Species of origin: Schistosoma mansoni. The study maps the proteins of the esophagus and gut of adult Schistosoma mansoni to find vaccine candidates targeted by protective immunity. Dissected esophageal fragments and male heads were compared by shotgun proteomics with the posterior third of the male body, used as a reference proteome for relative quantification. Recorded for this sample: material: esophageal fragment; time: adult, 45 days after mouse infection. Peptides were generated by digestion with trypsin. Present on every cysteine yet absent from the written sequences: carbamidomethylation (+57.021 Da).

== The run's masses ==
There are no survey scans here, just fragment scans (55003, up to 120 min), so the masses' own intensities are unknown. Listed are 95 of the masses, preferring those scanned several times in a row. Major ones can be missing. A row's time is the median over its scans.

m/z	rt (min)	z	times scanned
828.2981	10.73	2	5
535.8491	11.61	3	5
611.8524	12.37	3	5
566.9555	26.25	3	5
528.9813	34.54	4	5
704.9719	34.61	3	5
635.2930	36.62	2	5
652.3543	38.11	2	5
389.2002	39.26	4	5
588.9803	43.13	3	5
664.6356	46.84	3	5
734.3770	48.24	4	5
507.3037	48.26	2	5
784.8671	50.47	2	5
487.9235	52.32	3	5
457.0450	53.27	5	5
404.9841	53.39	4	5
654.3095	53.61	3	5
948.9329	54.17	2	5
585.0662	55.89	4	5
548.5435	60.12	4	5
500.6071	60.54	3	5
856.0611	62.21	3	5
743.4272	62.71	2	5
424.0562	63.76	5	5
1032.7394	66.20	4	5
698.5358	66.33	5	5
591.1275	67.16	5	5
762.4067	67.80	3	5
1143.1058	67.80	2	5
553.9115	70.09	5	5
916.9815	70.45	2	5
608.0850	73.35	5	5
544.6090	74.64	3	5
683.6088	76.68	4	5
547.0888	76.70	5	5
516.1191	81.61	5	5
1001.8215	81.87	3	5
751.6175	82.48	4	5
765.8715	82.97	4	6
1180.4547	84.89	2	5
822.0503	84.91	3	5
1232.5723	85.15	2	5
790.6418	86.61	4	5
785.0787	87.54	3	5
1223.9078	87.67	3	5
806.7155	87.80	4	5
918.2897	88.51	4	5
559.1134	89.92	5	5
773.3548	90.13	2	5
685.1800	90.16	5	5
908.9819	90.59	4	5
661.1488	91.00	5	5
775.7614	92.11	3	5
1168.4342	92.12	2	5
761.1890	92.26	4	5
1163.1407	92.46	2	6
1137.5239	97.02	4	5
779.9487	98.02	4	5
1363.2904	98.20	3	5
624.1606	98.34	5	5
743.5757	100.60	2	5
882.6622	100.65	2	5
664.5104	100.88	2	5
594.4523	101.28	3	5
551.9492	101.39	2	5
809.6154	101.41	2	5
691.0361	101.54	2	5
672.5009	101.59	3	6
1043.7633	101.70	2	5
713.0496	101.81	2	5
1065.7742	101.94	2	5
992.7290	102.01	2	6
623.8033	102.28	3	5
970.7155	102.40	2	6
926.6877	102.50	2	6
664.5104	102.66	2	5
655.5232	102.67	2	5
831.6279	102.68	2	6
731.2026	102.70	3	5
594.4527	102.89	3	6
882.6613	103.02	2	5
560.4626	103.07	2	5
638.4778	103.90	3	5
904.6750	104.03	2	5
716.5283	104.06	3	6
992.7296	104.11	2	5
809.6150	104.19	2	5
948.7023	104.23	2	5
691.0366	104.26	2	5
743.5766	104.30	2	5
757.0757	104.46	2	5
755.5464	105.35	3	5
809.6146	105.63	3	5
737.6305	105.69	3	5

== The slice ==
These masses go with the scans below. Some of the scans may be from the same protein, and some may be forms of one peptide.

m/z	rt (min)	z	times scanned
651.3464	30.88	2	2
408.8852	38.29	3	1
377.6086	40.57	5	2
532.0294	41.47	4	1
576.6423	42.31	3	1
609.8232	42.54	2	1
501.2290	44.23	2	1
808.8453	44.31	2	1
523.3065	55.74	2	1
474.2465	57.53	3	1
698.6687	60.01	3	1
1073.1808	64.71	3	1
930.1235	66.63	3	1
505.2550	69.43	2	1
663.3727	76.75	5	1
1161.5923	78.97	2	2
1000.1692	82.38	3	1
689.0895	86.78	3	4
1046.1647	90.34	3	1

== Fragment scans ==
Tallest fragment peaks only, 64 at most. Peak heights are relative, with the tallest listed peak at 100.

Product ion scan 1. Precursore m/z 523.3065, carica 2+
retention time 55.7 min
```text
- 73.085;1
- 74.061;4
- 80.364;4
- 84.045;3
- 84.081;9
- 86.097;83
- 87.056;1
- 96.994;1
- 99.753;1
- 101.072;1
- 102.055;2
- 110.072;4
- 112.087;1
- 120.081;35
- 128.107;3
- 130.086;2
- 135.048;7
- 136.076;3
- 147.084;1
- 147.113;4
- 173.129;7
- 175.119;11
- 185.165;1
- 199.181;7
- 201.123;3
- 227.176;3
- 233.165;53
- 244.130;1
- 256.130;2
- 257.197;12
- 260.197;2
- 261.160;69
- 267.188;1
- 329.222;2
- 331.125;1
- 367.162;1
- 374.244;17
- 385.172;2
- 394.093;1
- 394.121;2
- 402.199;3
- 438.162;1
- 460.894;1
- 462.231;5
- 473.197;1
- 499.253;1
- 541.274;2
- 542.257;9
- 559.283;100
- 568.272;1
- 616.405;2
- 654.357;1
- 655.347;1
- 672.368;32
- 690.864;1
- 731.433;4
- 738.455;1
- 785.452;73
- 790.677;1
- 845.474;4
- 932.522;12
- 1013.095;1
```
Assignment: IFLLPGTER [99%]
Fragment matches:
mz,ion
175.119,y1
462.231,y4
559.283,y5
672.368,y6
785.452,y7
932.522,y8
261.160,b2
374.244,b3
541.274,y5-H2O
542.257,y5-NH3
654.357,y6-H2O
655.347,y6-NH3
233.165,a2
199.181,int(LL-CO)
227.176,int(LL)
256.130,int(PGT)
385.172,int(PGTE)
74.061,imm. T
84.045,imm. E-H2O
86.097,imm. L/I
102.055,imm. E
112.087,imm. R-NH3
120.081,imm. F

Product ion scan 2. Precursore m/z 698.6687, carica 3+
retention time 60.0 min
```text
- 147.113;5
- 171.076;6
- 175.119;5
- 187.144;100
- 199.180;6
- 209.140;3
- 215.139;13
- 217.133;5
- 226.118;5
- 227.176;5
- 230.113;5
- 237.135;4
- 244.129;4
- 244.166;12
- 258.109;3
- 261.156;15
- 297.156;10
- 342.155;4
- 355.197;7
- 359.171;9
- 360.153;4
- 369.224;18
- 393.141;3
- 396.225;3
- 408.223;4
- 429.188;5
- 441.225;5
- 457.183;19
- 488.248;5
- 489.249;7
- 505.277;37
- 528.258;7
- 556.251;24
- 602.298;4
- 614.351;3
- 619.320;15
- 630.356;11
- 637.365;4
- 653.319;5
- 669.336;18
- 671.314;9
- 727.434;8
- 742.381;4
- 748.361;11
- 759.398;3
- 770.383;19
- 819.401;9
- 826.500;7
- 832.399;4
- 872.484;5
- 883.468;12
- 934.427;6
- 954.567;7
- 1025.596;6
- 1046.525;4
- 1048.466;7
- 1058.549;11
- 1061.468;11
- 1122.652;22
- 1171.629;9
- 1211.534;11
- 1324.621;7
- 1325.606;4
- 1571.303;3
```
Assignment: TLDGFHVIYNDAENPFNK [99%]
Fragment matches:
mz,ion
147.113,y1
261.156,y2
408.223,y3
505.277,y4
619.320,y5
748.361,y6
819.401,y7
934.427,y8
1048.466,y9
1211.534,y10
1324.621,y11
215.139,b2
671.314,b6
770.383,b7
883.468,b8
1046.525,b9
244.129,y2-NH3
488.248,y4-NH3
602.298,y5-NH3
187.144,a2
209.140,int(HV-CO)
237.135,int(HV)
342.155,int(GFH)
359.171,int(NPF)
393.141,int(YND)
441.225,int(GFHV)
457.183,int(DGFH)

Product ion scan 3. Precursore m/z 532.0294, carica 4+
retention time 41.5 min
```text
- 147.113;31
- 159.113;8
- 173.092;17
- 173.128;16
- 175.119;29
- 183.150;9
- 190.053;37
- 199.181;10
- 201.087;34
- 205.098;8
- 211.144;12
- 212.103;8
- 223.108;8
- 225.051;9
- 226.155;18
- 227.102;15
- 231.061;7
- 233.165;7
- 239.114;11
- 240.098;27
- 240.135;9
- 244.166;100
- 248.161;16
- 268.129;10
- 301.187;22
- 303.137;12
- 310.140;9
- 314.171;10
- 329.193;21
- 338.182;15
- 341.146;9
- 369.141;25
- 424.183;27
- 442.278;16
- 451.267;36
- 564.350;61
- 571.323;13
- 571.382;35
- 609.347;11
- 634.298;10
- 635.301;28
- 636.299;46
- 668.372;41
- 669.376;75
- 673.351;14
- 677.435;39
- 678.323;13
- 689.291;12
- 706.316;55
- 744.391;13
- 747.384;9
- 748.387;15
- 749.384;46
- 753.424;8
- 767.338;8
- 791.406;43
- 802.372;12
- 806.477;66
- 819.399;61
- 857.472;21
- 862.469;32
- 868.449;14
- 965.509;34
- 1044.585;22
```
Assignment: NGSLFGSYDKENNKPLLTK [60%]
Fragment matches:
mz,ion
147.113,y1
248.161,y2
571.382,y5
868.449,y15-H2O^2

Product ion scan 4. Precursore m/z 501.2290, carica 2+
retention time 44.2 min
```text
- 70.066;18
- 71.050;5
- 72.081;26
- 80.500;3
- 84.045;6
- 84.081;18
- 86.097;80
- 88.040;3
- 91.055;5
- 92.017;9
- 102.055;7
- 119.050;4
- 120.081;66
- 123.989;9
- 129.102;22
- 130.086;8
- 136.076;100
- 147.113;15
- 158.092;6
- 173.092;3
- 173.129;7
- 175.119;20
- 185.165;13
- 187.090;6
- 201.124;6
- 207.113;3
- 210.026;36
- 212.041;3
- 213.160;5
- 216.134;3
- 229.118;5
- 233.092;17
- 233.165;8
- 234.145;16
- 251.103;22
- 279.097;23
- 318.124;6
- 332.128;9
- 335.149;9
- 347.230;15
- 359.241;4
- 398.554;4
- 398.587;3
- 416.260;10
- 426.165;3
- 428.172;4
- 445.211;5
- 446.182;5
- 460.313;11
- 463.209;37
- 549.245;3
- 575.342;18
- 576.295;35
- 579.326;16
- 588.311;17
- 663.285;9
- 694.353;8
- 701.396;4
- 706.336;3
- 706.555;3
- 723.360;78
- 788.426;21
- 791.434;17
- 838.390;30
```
Assignment: YDFLQCR [99%]
Fragment matches:
mz,ion
175.119,y1
335.149,y2
463.209,y3
576.295,y4
723.360,y5
838.390,y6
279.097,b2
426.165,b3
158.092,y1-NH3
318.124,y2-NH3
446.182,y3-NH3
706.336,y5-NH3
251.103,a2
549.245,int(FLQC)
84.045,imm. Q-NH3
86.097,imm. L/I
88.040,imm. D
120.081,imm. F
136.076,imm. Y
Probable second peptide in the scan: VLSIGDGIAR/2 at m/z 500.79, with b2 213.160, y3 359.241, y4 416.260, y6 588.311, y7 701.396, y8 788.426

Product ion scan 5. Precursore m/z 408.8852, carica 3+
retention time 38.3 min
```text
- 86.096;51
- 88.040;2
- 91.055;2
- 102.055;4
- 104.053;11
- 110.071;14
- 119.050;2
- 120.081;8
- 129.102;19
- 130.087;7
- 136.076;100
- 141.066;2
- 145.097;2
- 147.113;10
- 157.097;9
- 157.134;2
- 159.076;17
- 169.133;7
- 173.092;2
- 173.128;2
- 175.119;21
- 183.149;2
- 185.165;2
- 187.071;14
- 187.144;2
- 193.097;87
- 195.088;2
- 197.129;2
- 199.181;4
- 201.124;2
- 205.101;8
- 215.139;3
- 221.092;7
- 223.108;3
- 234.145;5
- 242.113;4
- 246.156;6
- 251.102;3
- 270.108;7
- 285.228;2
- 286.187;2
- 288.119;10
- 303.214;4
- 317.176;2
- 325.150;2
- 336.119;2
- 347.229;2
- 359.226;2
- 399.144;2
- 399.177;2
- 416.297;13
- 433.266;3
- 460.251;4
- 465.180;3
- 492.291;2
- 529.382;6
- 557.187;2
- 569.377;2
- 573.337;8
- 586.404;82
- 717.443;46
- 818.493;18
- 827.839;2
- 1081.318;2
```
Assignment: GYDATMGIIKR [99%]
Fragment matches:
mz,ion
175.119,y1
303.214,y2
416.297,y3
529.382,y4
586.404,y5
717.443,y6
359.226,y6^2
818.493,y7
221.092,b2
336.119,b3
286.187,y2-NH3
569.377,y5-NH3
193.097,a2
145.097,int(AT-CO)
159.076,int(DA-CO)
173.092,int(AT)
187.071,int(DA)
270.108,int(DAT-H2O)
288.119,int(DAT)
86.096,imm. L/I
88.040,imm. D
104.053,imm. M
136.076,imm. Y

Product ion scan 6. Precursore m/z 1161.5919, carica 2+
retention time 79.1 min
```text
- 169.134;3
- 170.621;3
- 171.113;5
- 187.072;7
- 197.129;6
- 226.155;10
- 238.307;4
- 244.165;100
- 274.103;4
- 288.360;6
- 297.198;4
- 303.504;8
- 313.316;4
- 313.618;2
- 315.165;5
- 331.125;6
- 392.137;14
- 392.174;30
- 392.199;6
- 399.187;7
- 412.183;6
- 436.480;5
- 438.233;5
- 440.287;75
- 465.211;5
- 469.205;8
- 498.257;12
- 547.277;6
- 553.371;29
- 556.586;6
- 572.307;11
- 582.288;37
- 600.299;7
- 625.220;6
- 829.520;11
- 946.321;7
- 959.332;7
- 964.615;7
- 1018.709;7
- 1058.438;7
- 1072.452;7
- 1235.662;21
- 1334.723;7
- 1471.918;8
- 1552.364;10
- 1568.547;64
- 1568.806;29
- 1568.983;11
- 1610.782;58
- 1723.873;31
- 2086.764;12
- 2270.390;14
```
Assignment: GLSGEGVICDVGSFDYLLPVPK [90%]
Fragment matches:
mz,ion
244.165,y2
440.287,y4
553.371,y5
829.520,y7
1235.662,y11
171.113,b2
315.165,b4
600.299,b7
226.155,y2-H2O
582.288,b7-H2O
572.307,a7
274.103,int(SGE)
331.125,int(SGEG)

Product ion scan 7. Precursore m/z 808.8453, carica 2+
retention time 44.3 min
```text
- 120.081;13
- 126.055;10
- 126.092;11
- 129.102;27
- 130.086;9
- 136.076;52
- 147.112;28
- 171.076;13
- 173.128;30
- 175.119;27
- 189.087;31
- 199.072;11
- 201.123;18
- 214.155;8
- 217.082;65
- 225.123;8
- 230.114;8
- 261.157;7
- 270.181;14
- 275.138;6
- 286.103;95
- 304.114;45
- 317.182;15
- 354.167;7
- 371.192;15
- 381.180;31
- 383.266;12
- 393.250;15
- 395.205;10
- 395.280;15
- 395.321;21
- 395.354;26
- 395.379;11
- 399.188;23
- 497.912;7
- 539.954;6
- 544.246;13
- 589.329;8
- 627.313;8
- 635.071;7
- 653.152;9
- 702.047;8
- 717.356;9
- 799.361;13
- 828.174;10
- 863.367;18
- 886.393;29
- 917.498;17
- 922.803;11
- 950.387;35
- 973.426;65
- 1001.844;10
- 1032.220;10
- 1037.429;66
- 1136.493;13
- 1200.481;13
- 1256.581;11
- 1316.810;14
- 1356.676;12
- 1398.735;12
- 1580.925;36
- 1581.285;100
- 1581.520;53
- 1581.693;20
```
Assignment: SESLYSSGDFYM(ox)SK [99%]
Fragment matches:
mz,ion
147.112,y1
381.180,y3
544.246,y4
863.367,y7
950.387,y8
1037.429,y9
1200.481,y10
217.082,b2
304.114,b3
129.102,y1-H2O
130.086,y1-NH3
317.182,y3-CH4SO
627.313,y5-CH4SO
799.361,y7-CH4SO
886.393,y8-CH4SO
973.426,y9-CH4SO
1136.493,y10-CH4SO
199.072,b2-H2O
286.103,b3-H2O
399.188,b4-H2O
189.087,a2
120.081,imm. F
136.076,imm. Y

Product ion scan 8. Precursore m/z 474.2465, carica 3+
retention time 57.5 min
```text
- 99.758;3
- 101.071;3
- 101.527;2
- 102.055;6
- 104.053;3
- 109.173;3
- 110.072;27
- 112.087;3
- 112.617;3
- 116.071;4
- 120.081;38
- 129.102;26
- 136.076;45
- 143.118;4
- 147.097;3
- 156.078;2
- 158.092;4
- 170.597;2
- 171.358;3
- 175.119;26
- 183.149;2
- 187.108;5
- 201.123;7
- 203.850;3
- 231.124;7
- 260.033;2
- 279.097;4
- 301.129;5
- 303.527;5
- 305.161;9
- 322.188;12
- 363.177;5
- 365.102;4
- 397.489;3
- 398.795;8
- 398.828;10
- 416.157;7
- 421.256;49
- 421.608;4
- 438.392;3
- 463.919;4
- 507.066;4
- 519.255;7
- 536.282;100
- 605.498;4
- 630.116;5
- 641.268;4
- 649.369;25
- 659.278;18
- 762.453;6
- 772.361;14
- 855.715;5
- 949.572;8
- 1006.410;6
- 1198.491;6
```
Assignment: DKHYDLLDVFR [99%]
Fragment matches:
mz,ion
175.119,y1
322.188,y2
421.256,y3
536.282,y4
649.369,y5
762.453,y6
659.278,b5
772.361,b6
158.092,y1-NH3
305.161,y2-NH3
519.255,y4-NH3
363.177,b3-H2O
641.268,b5-H2O
279.097,int(YD)
301.129,int(HY)
416.157,int(HYD)
110.072,imm. H
112.087,imm. R-NH3
120.081,imm. F
136.076,imm. Y

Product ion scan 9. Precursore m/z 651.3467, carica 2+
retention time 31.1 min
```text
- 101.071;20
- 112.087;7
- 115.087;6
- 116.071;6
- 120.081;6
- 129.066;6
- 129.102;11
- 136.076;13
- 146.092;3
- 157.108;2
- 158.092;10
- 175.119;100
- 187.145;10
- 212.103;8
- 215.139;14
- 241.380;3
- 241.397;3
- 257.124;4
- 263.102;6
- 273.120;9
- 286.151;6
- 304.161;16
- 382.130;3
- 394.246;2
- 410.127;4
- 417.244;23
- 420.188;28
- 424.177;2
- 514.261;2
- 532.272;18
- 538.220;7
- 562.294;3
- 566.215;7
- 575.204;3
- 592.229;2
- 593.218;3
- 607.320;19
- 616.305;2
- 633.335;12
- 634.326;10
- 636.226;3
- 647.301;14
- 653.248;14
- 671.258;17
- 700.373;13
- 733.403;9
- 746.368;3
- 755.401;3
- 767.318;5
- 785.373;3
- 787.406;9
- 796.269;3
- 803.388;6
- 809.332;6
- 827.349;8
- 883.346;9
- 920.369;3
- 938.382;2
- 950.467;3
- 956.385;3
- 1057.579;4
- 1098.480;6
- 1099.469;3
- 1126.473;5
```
Assignment: unknown

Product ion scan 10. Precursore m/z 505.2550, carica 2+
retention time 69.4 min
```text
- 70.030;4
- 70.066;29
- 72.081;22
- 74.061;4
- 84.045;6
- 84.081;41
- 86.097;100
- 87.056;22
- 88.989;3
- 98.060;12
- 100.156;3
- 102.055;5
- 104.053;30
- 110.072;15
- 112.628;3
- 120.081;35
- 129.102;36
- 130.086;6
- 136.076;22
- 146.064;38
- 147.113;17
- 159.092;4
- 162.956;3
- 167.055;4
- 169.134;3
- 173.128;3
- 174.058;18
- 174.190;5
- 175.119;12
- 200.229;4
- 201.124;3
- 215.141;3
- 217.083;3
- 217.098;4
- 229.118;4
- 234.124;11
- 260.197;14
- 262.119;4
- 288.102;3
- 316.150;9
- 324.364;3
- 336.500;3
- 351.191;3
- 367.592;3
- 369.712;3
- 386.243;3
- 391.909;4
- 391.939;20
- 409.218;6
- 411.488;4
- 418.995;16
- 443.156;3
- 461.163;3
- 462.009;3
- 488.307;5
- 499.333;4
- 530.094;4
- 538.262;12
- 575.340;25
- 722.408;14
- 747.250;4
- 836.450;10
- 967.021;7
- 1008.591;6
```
Assignment: (ac)-MNFSEVLK [99%]
Fragment matches:
mz,ion
147.113,y1
260.197,y2
488.307,y4
575.340,y5
722.408,y6
836.450,y7
174.058,b1
288.102,b2
129.102,y1-H2O
130.086,y1-NH3
146.064,a1
201.124,int(EV-CO)
217.083,int(SE)
229.118,int(EV)
234.124,int(NF-CO)
262.119,int(NF)
316.150,int(SEV)
72.081,imm. V
84.045,imm. E-H2O
84.081,imm. K-NH3
86.097,imm. L/I
87.056,imm. N
102.055,imm. E
104.053,imm. M
120.081,imm. F

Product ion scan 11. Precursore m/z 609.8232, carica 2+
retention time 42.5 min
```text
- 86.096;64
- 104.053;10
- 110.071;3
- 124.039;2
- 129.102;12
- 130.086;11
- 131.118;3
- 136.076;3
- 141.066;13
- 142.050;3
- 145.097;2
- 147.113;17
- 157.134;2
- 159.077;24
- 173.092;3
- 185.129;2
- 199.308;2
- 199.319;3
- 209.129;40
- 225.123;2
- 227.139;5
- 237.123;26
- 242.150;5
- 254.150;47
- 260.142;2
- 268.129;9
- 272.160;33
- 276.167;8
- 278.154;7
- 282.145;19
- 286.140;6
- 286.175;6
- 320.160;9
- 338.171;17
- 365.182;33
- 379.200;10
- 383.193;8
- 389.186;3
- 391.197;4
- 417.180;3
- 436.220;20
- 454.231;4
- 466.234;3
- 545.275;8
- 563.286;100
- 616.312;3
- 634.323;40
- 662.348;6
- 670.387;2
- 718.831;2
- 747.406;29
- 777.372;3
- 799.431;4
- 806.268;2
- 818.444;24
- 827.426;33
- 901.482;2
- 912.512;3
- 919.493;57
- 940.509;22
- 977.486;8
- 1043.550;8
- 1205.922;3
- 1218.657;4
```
Assignment: not identified

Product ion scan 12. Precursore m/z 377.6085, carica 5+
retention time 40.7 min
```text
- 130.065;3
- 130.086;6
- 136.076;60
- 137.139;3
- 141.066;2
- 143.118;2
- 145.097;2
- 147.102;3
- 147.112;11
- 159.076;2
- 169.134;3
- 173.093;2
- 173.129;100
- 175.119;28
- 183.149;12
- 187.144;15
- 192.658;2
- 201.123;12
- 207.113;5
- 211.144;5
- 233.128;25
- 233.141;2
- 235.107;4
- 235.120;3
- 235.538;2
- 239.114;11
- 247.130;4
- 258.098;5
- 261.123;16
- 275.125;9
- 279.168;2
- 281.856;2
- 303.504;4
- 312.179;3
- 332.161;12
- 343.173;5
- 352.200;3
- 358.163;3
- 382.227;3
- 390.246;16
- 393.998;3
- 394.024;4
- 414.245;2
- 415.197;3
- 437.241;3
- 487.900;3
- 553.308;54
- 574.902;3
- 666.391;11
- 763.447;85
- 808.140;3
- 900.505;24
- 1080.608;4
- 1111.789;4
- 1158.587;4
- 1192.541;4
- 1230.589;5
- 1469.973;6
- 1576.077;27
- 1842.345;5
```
Assignment: SLPYATLTHHPLYSKR [90%]
Fragment matches:
mz,ion
175.119,y1
390.246,y3
553.308,y4
666.391,y5
763.447,y6
382.227,y6^2
900.505,y7
201.123,b2
173.129,a2
145.097,int(AT-CO)
173.093,int(AT)
183.149,int(LP-CO)
207.113,int(YA-CO)
211.144,int(LP)
233.128,int(PY-CO)
235.107,int(YA)
235.120,int(HP)
239.114,int(TH)
247.130,int(HH-CO)
261.123,int(PY)
275.125,int(HH)
332.161,int(PYA)
352.200,int(LTH)
136.076,imm. Y

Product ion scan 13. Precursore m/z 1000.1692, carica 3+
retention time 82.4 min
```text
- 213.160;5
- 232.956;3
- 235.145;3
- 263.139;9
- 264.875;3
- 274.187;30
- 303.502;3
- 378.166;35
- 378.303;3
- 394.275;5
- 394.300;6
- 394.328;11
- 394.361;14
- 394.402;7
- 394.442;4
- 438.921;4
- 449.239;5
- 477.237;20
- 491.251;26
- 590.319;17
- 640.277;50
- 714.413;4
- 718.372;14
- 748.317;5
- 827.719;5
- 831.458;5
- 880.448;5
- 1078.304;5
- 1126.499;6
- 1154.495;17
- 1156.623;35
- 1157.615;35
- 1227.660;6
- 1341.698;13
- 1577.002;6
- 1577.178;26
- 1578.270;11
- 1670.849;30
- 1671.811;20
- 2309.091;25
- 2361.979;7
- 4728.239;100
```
Assignment: VDYVLVPPICGDPTMNAPVEILESDVR [90%]
Fragment matches:
mz,ion
274.187,y2
718.372,y6
831.458,y7
1227.660,y11
1341.698,y12
1670.849,y15
378.166,b3
477.237,b4
590.319,b5
1156.623,b10
449.239,a4
491.251,int(DYVL)
640.277,int(PPICGD)

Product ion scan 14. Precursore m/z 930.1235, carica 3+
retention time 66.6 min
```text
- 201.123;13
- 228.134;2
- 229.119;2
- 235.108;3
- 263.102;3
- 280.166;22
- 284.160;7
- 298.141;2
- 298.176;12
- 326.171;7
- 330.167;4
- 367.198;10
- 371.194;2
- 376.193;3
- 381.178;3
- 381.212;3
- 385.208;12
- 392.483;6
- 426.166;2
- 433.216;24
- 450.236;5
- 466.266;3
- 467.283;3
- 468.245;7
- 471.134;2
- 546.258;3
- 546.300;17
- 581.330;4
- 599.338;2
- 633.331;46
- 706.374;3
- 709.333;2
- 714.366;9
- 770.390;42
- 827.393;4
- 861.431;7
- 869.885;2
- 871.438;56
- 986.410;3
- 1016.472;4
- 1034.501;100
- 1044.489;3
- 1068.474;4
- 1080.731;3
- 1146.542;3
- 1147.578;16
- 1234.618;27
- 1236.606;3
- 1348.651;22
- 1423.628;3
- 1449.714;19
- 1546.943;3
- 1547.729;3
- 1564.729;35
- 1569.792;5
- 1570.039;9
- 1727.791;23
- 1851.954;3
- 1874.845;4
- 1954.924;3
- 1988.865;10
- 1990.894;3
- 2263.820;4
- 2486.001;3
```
Assignment: SIPSLSTLDFYDTNSIYTHSLGSNR [95%]
Fragment matches:
mz,ion
376.193,y3
433.216,y4
546.300,y5
633.331,y6
770.390,y7
871.438,y8
1034.501,y9
1147.578,y10
1234.618,y11
1348.651,y12
1449.714,y13
1564.729,y14
1727.791,y15
201.123,b2
298.176,b3
385.208,b4
280.166,b3-H2O
367.198,b4-H2O
229.119,int(LD)
235.108,int(DF-CO)
263.102,int(DF)
330.167,int(TLD)
426.166,int(DFY)
599.338,int(PSLSTL)

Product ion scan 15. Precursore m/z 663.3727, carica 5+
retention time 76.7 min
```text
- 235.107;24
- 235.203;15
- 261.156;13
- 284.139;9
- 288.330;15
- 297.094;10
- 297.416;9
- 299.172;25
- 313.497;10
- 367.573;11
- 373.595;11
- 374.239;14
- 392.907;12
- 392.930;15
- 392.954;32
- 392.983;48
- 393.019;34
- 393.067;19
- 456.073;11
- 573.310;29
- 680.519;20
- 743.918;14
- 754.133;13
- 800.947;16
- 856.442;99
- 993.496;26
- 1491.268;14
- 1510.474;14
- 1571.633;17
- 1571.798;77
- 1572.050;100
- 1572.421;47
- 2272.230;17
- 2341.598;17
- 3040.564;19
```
Assignment: unidentified

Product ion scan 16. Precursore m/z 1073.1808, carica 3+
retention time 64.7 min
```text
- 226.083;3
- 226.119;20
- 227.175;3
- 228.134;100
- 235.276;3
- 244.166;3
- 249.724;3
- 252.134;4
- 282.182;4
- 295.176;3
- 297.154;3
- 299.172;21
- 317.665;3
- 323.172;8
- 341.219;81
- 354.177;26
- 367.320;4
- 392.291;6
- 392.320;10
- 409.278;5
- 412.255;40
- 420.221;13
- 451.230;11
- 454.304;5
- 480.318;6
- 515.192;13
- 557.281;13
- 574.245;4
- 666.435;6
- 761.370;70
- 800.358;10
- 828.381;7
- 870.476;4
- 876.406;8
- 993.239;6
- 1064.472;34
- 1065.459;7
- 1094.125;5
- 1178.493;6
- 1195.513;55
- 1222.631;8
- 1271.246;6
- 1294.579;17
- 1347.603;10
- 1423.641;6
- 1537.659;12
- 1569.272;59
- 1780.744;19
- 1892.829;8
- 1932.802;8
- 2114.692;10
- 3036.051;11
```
Assignment: LNLIAPGPAQSFDLNENEVMSTDGFHGTSR [90%]
Fragment matches:
mz,ion
420.221,y4
557.281,y5
761.370,y7
876.406,y8
1064.472,y10
1195.513,y11
1294.579,y12
1423.641,y13
1537.659,y14
1780.744,y16
228.134,b2
341.219,b3
454.304,b4
1178.493,y11-NH3
226.119,int(APG)
227.175,int(LI)
252.134,int(PGP)
282.182,int(IAP)
297.154,int(PAQ)
323.172,int(APGP)
354.177,int(GPAQ)
412.255,int(NLIA)
451.230,int(PGPAQ)

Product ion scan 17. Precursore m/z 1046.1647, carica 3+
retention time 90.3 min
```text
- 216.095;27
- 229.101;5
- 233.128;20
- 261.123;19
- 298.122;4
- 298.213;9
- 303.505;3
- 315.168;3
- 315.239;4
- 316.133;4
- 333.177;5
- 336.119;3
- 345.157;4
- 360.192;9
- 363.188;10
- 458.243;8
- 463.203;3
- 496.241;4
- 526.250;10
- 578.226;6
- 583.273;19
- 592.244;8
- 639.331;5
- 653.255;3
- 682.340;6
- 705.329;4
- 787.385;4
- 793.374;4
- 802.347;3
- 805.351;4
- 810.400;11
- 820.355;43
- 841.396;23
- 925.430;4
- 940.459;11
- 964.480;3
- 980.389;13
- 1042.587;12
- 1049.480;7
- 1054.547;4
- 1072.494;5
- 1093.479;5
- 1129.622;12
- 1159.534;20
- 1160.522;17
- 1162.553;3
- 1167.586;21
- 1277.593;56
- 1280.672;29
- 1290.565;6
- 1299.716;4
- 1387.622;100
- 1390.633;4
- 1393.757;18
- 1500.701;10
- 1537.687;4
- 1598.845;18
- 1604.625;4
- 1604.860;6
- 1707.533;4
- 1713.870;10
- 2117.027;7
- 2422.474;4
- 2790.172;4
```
Assignment: ALLCPTMFDLDPYVIPMSFDQVSYEGK [99%]
Fragment matches:
mz,ion
333.177,y3
496.241,y4
583.273,y5
682.340,y6
810.400,y7
925.430,y8
1072.494,y9
1159.534,y10
1290.565,y11
1387.622,y12
1500.701,y13
298.213,b3
458.243,b4
787.385,b7
1049.480,b9
1277.593,b11
315.168,y3-H2O
793.374,y7-NH3
298.122,int(PMS-H2O)
316.133,int(PMS)
360.192,int(PYV)
463.203,int(PMSF)
578.226,int(PMSFD)
592.244,int(PTMFD)
705.329,int(PTMFDL)

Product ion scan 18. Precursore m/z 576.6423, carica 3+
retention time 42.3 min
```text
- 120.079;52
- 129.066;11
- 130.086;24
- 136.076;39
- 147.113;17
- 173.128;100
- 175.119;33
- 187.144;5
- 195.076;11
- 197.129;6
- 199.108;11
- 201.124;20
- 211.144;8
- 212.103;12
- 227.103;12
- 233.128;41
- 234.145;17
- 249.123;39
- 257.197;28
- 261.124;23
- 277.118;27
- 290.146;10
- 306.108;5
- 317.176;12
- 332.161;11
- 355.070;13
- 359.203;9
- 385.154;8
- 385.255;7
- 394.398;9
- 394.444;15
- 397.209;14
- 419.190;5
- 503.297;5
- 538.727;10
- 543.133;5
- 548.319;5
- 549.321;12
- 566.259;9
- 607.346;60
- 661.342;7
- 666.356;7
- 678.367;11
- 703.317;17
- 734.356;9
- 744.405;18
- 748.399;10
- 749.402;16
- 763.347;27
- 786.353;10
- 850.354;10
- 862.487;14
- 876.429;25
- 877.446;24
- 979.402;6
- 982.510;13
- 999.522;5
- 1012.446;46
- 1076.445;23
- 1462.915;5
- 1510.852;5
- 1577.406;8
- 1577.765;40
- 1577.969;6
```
Against scan 12, the neutral mass is about 156.10 Da lighter. Recurring here: scan 12's b2. Shifted by that mass: scan 12's y3 to 234.145 (y2 here), y4 to 397.209 (y3 here), y6 to 607.346 (y5 here), y7 to 744.405 (y6 here).
Assignment: SLPYATLTHHPLYSK [99%]
Fragment matches:
mz,ion
147.113,y1
234.145,y2
397.209,y3
199.108,y3^2
607.346,y5
744.405,y6
982.510,y8
201.124,b2
666.356,b12^2
130.086,y1-NH3
173.128,a2
332.161,int(PYA)
136.076,imm. Y
Probable second peptide in the scan: NPESILPEM(ox)HFEDR/3 at m/z 577.27, with y1 175.119, b2 212.103, y2 290.146, y3 419.190, y4 566.259, y5 703.317, y6 850.354, y7 979.402, y8 1076.445

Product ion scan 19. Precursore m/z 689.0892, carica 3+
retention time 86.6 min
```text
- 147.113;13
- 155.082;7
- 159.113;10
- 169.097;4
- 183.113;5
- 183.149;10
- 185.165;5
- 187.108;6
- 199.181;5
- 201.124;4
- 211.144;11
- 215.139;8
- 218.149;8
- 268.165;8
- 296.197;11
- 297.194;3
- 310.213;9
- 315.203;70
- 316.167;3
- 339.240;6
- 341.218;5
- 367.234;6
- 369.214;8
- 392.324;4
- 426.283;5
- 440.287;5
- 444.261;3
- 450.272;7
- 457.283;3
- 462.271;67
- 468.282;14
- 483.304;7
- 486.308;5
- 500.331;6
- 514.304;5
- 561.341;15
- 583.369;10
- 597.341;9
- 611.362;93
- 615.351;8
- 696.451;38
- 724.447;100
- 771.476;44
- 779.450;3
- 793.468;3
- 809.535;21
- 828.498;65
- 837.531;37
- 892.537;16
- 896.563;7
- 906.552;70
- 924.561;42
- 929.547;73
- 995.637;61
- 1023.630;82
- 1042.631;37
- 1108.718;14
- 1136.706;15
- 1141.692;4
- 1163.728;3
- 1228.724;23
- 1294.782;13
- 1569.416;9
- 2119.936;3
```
Assignment: RVGLGQLISVITGPLVFPAK [99%]
Fragment matches:
mz,ion
147.113,y1
218.149,y2
315.203,y3
462.271,y4
561.341,y5
771.476,y7
828.498,y8
929.547,y9
1042.631,y10
1141.692,y11
1228.724,y12
426.283,b4
483.304,b5
611.362,b6
724.447,b7
837.531,b8
924.561,b9
1023.630,b10
1136.706,b11
1294.782,b13
201.124,y2-NH3
297.194,y3-H2O
444.261,y4-H2O
906.552,b9-H2O
583.369,a6
696.451,a7
809.535,a8
896.563,a9
995.637,a10
1108.718,a11
155.082,int(GP)
159.113,int(SV-CO)
169.097,int(PA)
183.149,int(PL-CO)
187.108,int(SV)
211.144,int(PL)
215.139,int(IT)
268.165,int(GPL)
310.213,int(PLV)
316.167,int(FPA)
367.234,int(GPLV)
369.214,int(ITGP)
457.283,int(PLVF)

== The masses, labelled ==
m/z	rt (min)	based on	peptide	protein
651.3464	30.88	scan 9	unlabelled	-
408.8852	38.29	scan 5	GYDATMGIIKR	Amidase (O02034)
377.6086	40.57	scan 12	SLPYATLTHHPLYSKR	HSac2 domain-containing protein (G4VTM0)
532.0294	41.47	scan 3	NGSLFGSYDKENNKPLLTK (uncertain)	DUF1907 domain-containing protein (G4VMN6), if the peptide is right
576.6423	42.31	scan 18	SLPYATLTHHPLYSK	HSac2 domain-containing protein (G4VTM0)
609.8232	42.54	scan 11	unlabelled	-
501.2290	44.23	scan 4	YDFLQCR	HSac2 domain-containing protein (G4VTM0)
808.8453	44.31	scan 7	SESLYSSGDFYM(ox)SK	Amidase (O02034)
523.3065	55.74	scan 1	IFLLPGTER	Protein kinase domain-containing protein (A0A3Q0KMT4)
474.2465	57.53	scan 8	DKHYDLLDVFR	DUF1907 domain-containing protein (G4VMN6)
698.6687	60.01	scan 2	TLDGFHVIYNDAENPFNK	Amidase (O02034)
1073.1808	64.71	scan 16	LNLIAPGPAQSFDLNENEVMSTDGFHGTSR	Protein kinase domain-containing protein (A0A3Q0KMT4)
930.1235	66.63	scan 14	SIPSLSTLDFYDTNSIYTHSLGSNR	Protein kinase domain-containing protein (A0A3Q0KMT4)
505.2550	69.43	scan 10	(ac)-MNFSEVLK	HSac2 domain-containing protein (G4VTM0)
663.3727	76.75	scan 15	unlabelled	-
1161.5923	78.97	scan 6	GLSGEGVICDVGSFDYLLPVPK	DUF1907 domain-containing protein (G4VMN6)
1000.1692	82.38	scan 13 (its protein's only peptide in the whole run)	VDYVLVPPICGDPTMNAPVEILESDVR	TPR_REGION domain-containing protein (A0A3Q0KRJ2) (rests on one peptide)
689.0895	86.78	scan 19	RVGLGQLISVITGPLVFPAK	HSac2 domain-containing protein (G4VTM0)
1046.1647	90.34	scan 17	ALLCPTMFDLDPYVIPMSFDQVSYEGK	Amidase (O02034)

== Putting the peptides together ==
- Scans 1, 14 and 16: 3 peptides of Protein kinase domain-containing protein (A0A3Q0KMT4). These scans cover residues 69-77, 223-252 and 411-435 of its 537 residues.
- Scans 2, 5, 7 and 17: 4 peptides of Amidase (O02034). These scans cover residues 173-183, 217-234, 321-347 and 556-569 of its 691 residues.
- Scans 4, 10, 12, 18 and 19: 5 peptides of HSac2 domain-containing protein (G4VTM0). These scans cover residues 1-8, 98-104, 110-129 and 162-177 of its 255 residues.
- Scans 6 and 8: 2 peptides of DUF1907 domain-containing protein (G4VMN6). These scans cover residues 50-71 and 73-83 of its 326 residues. Scan 3 may belong here too.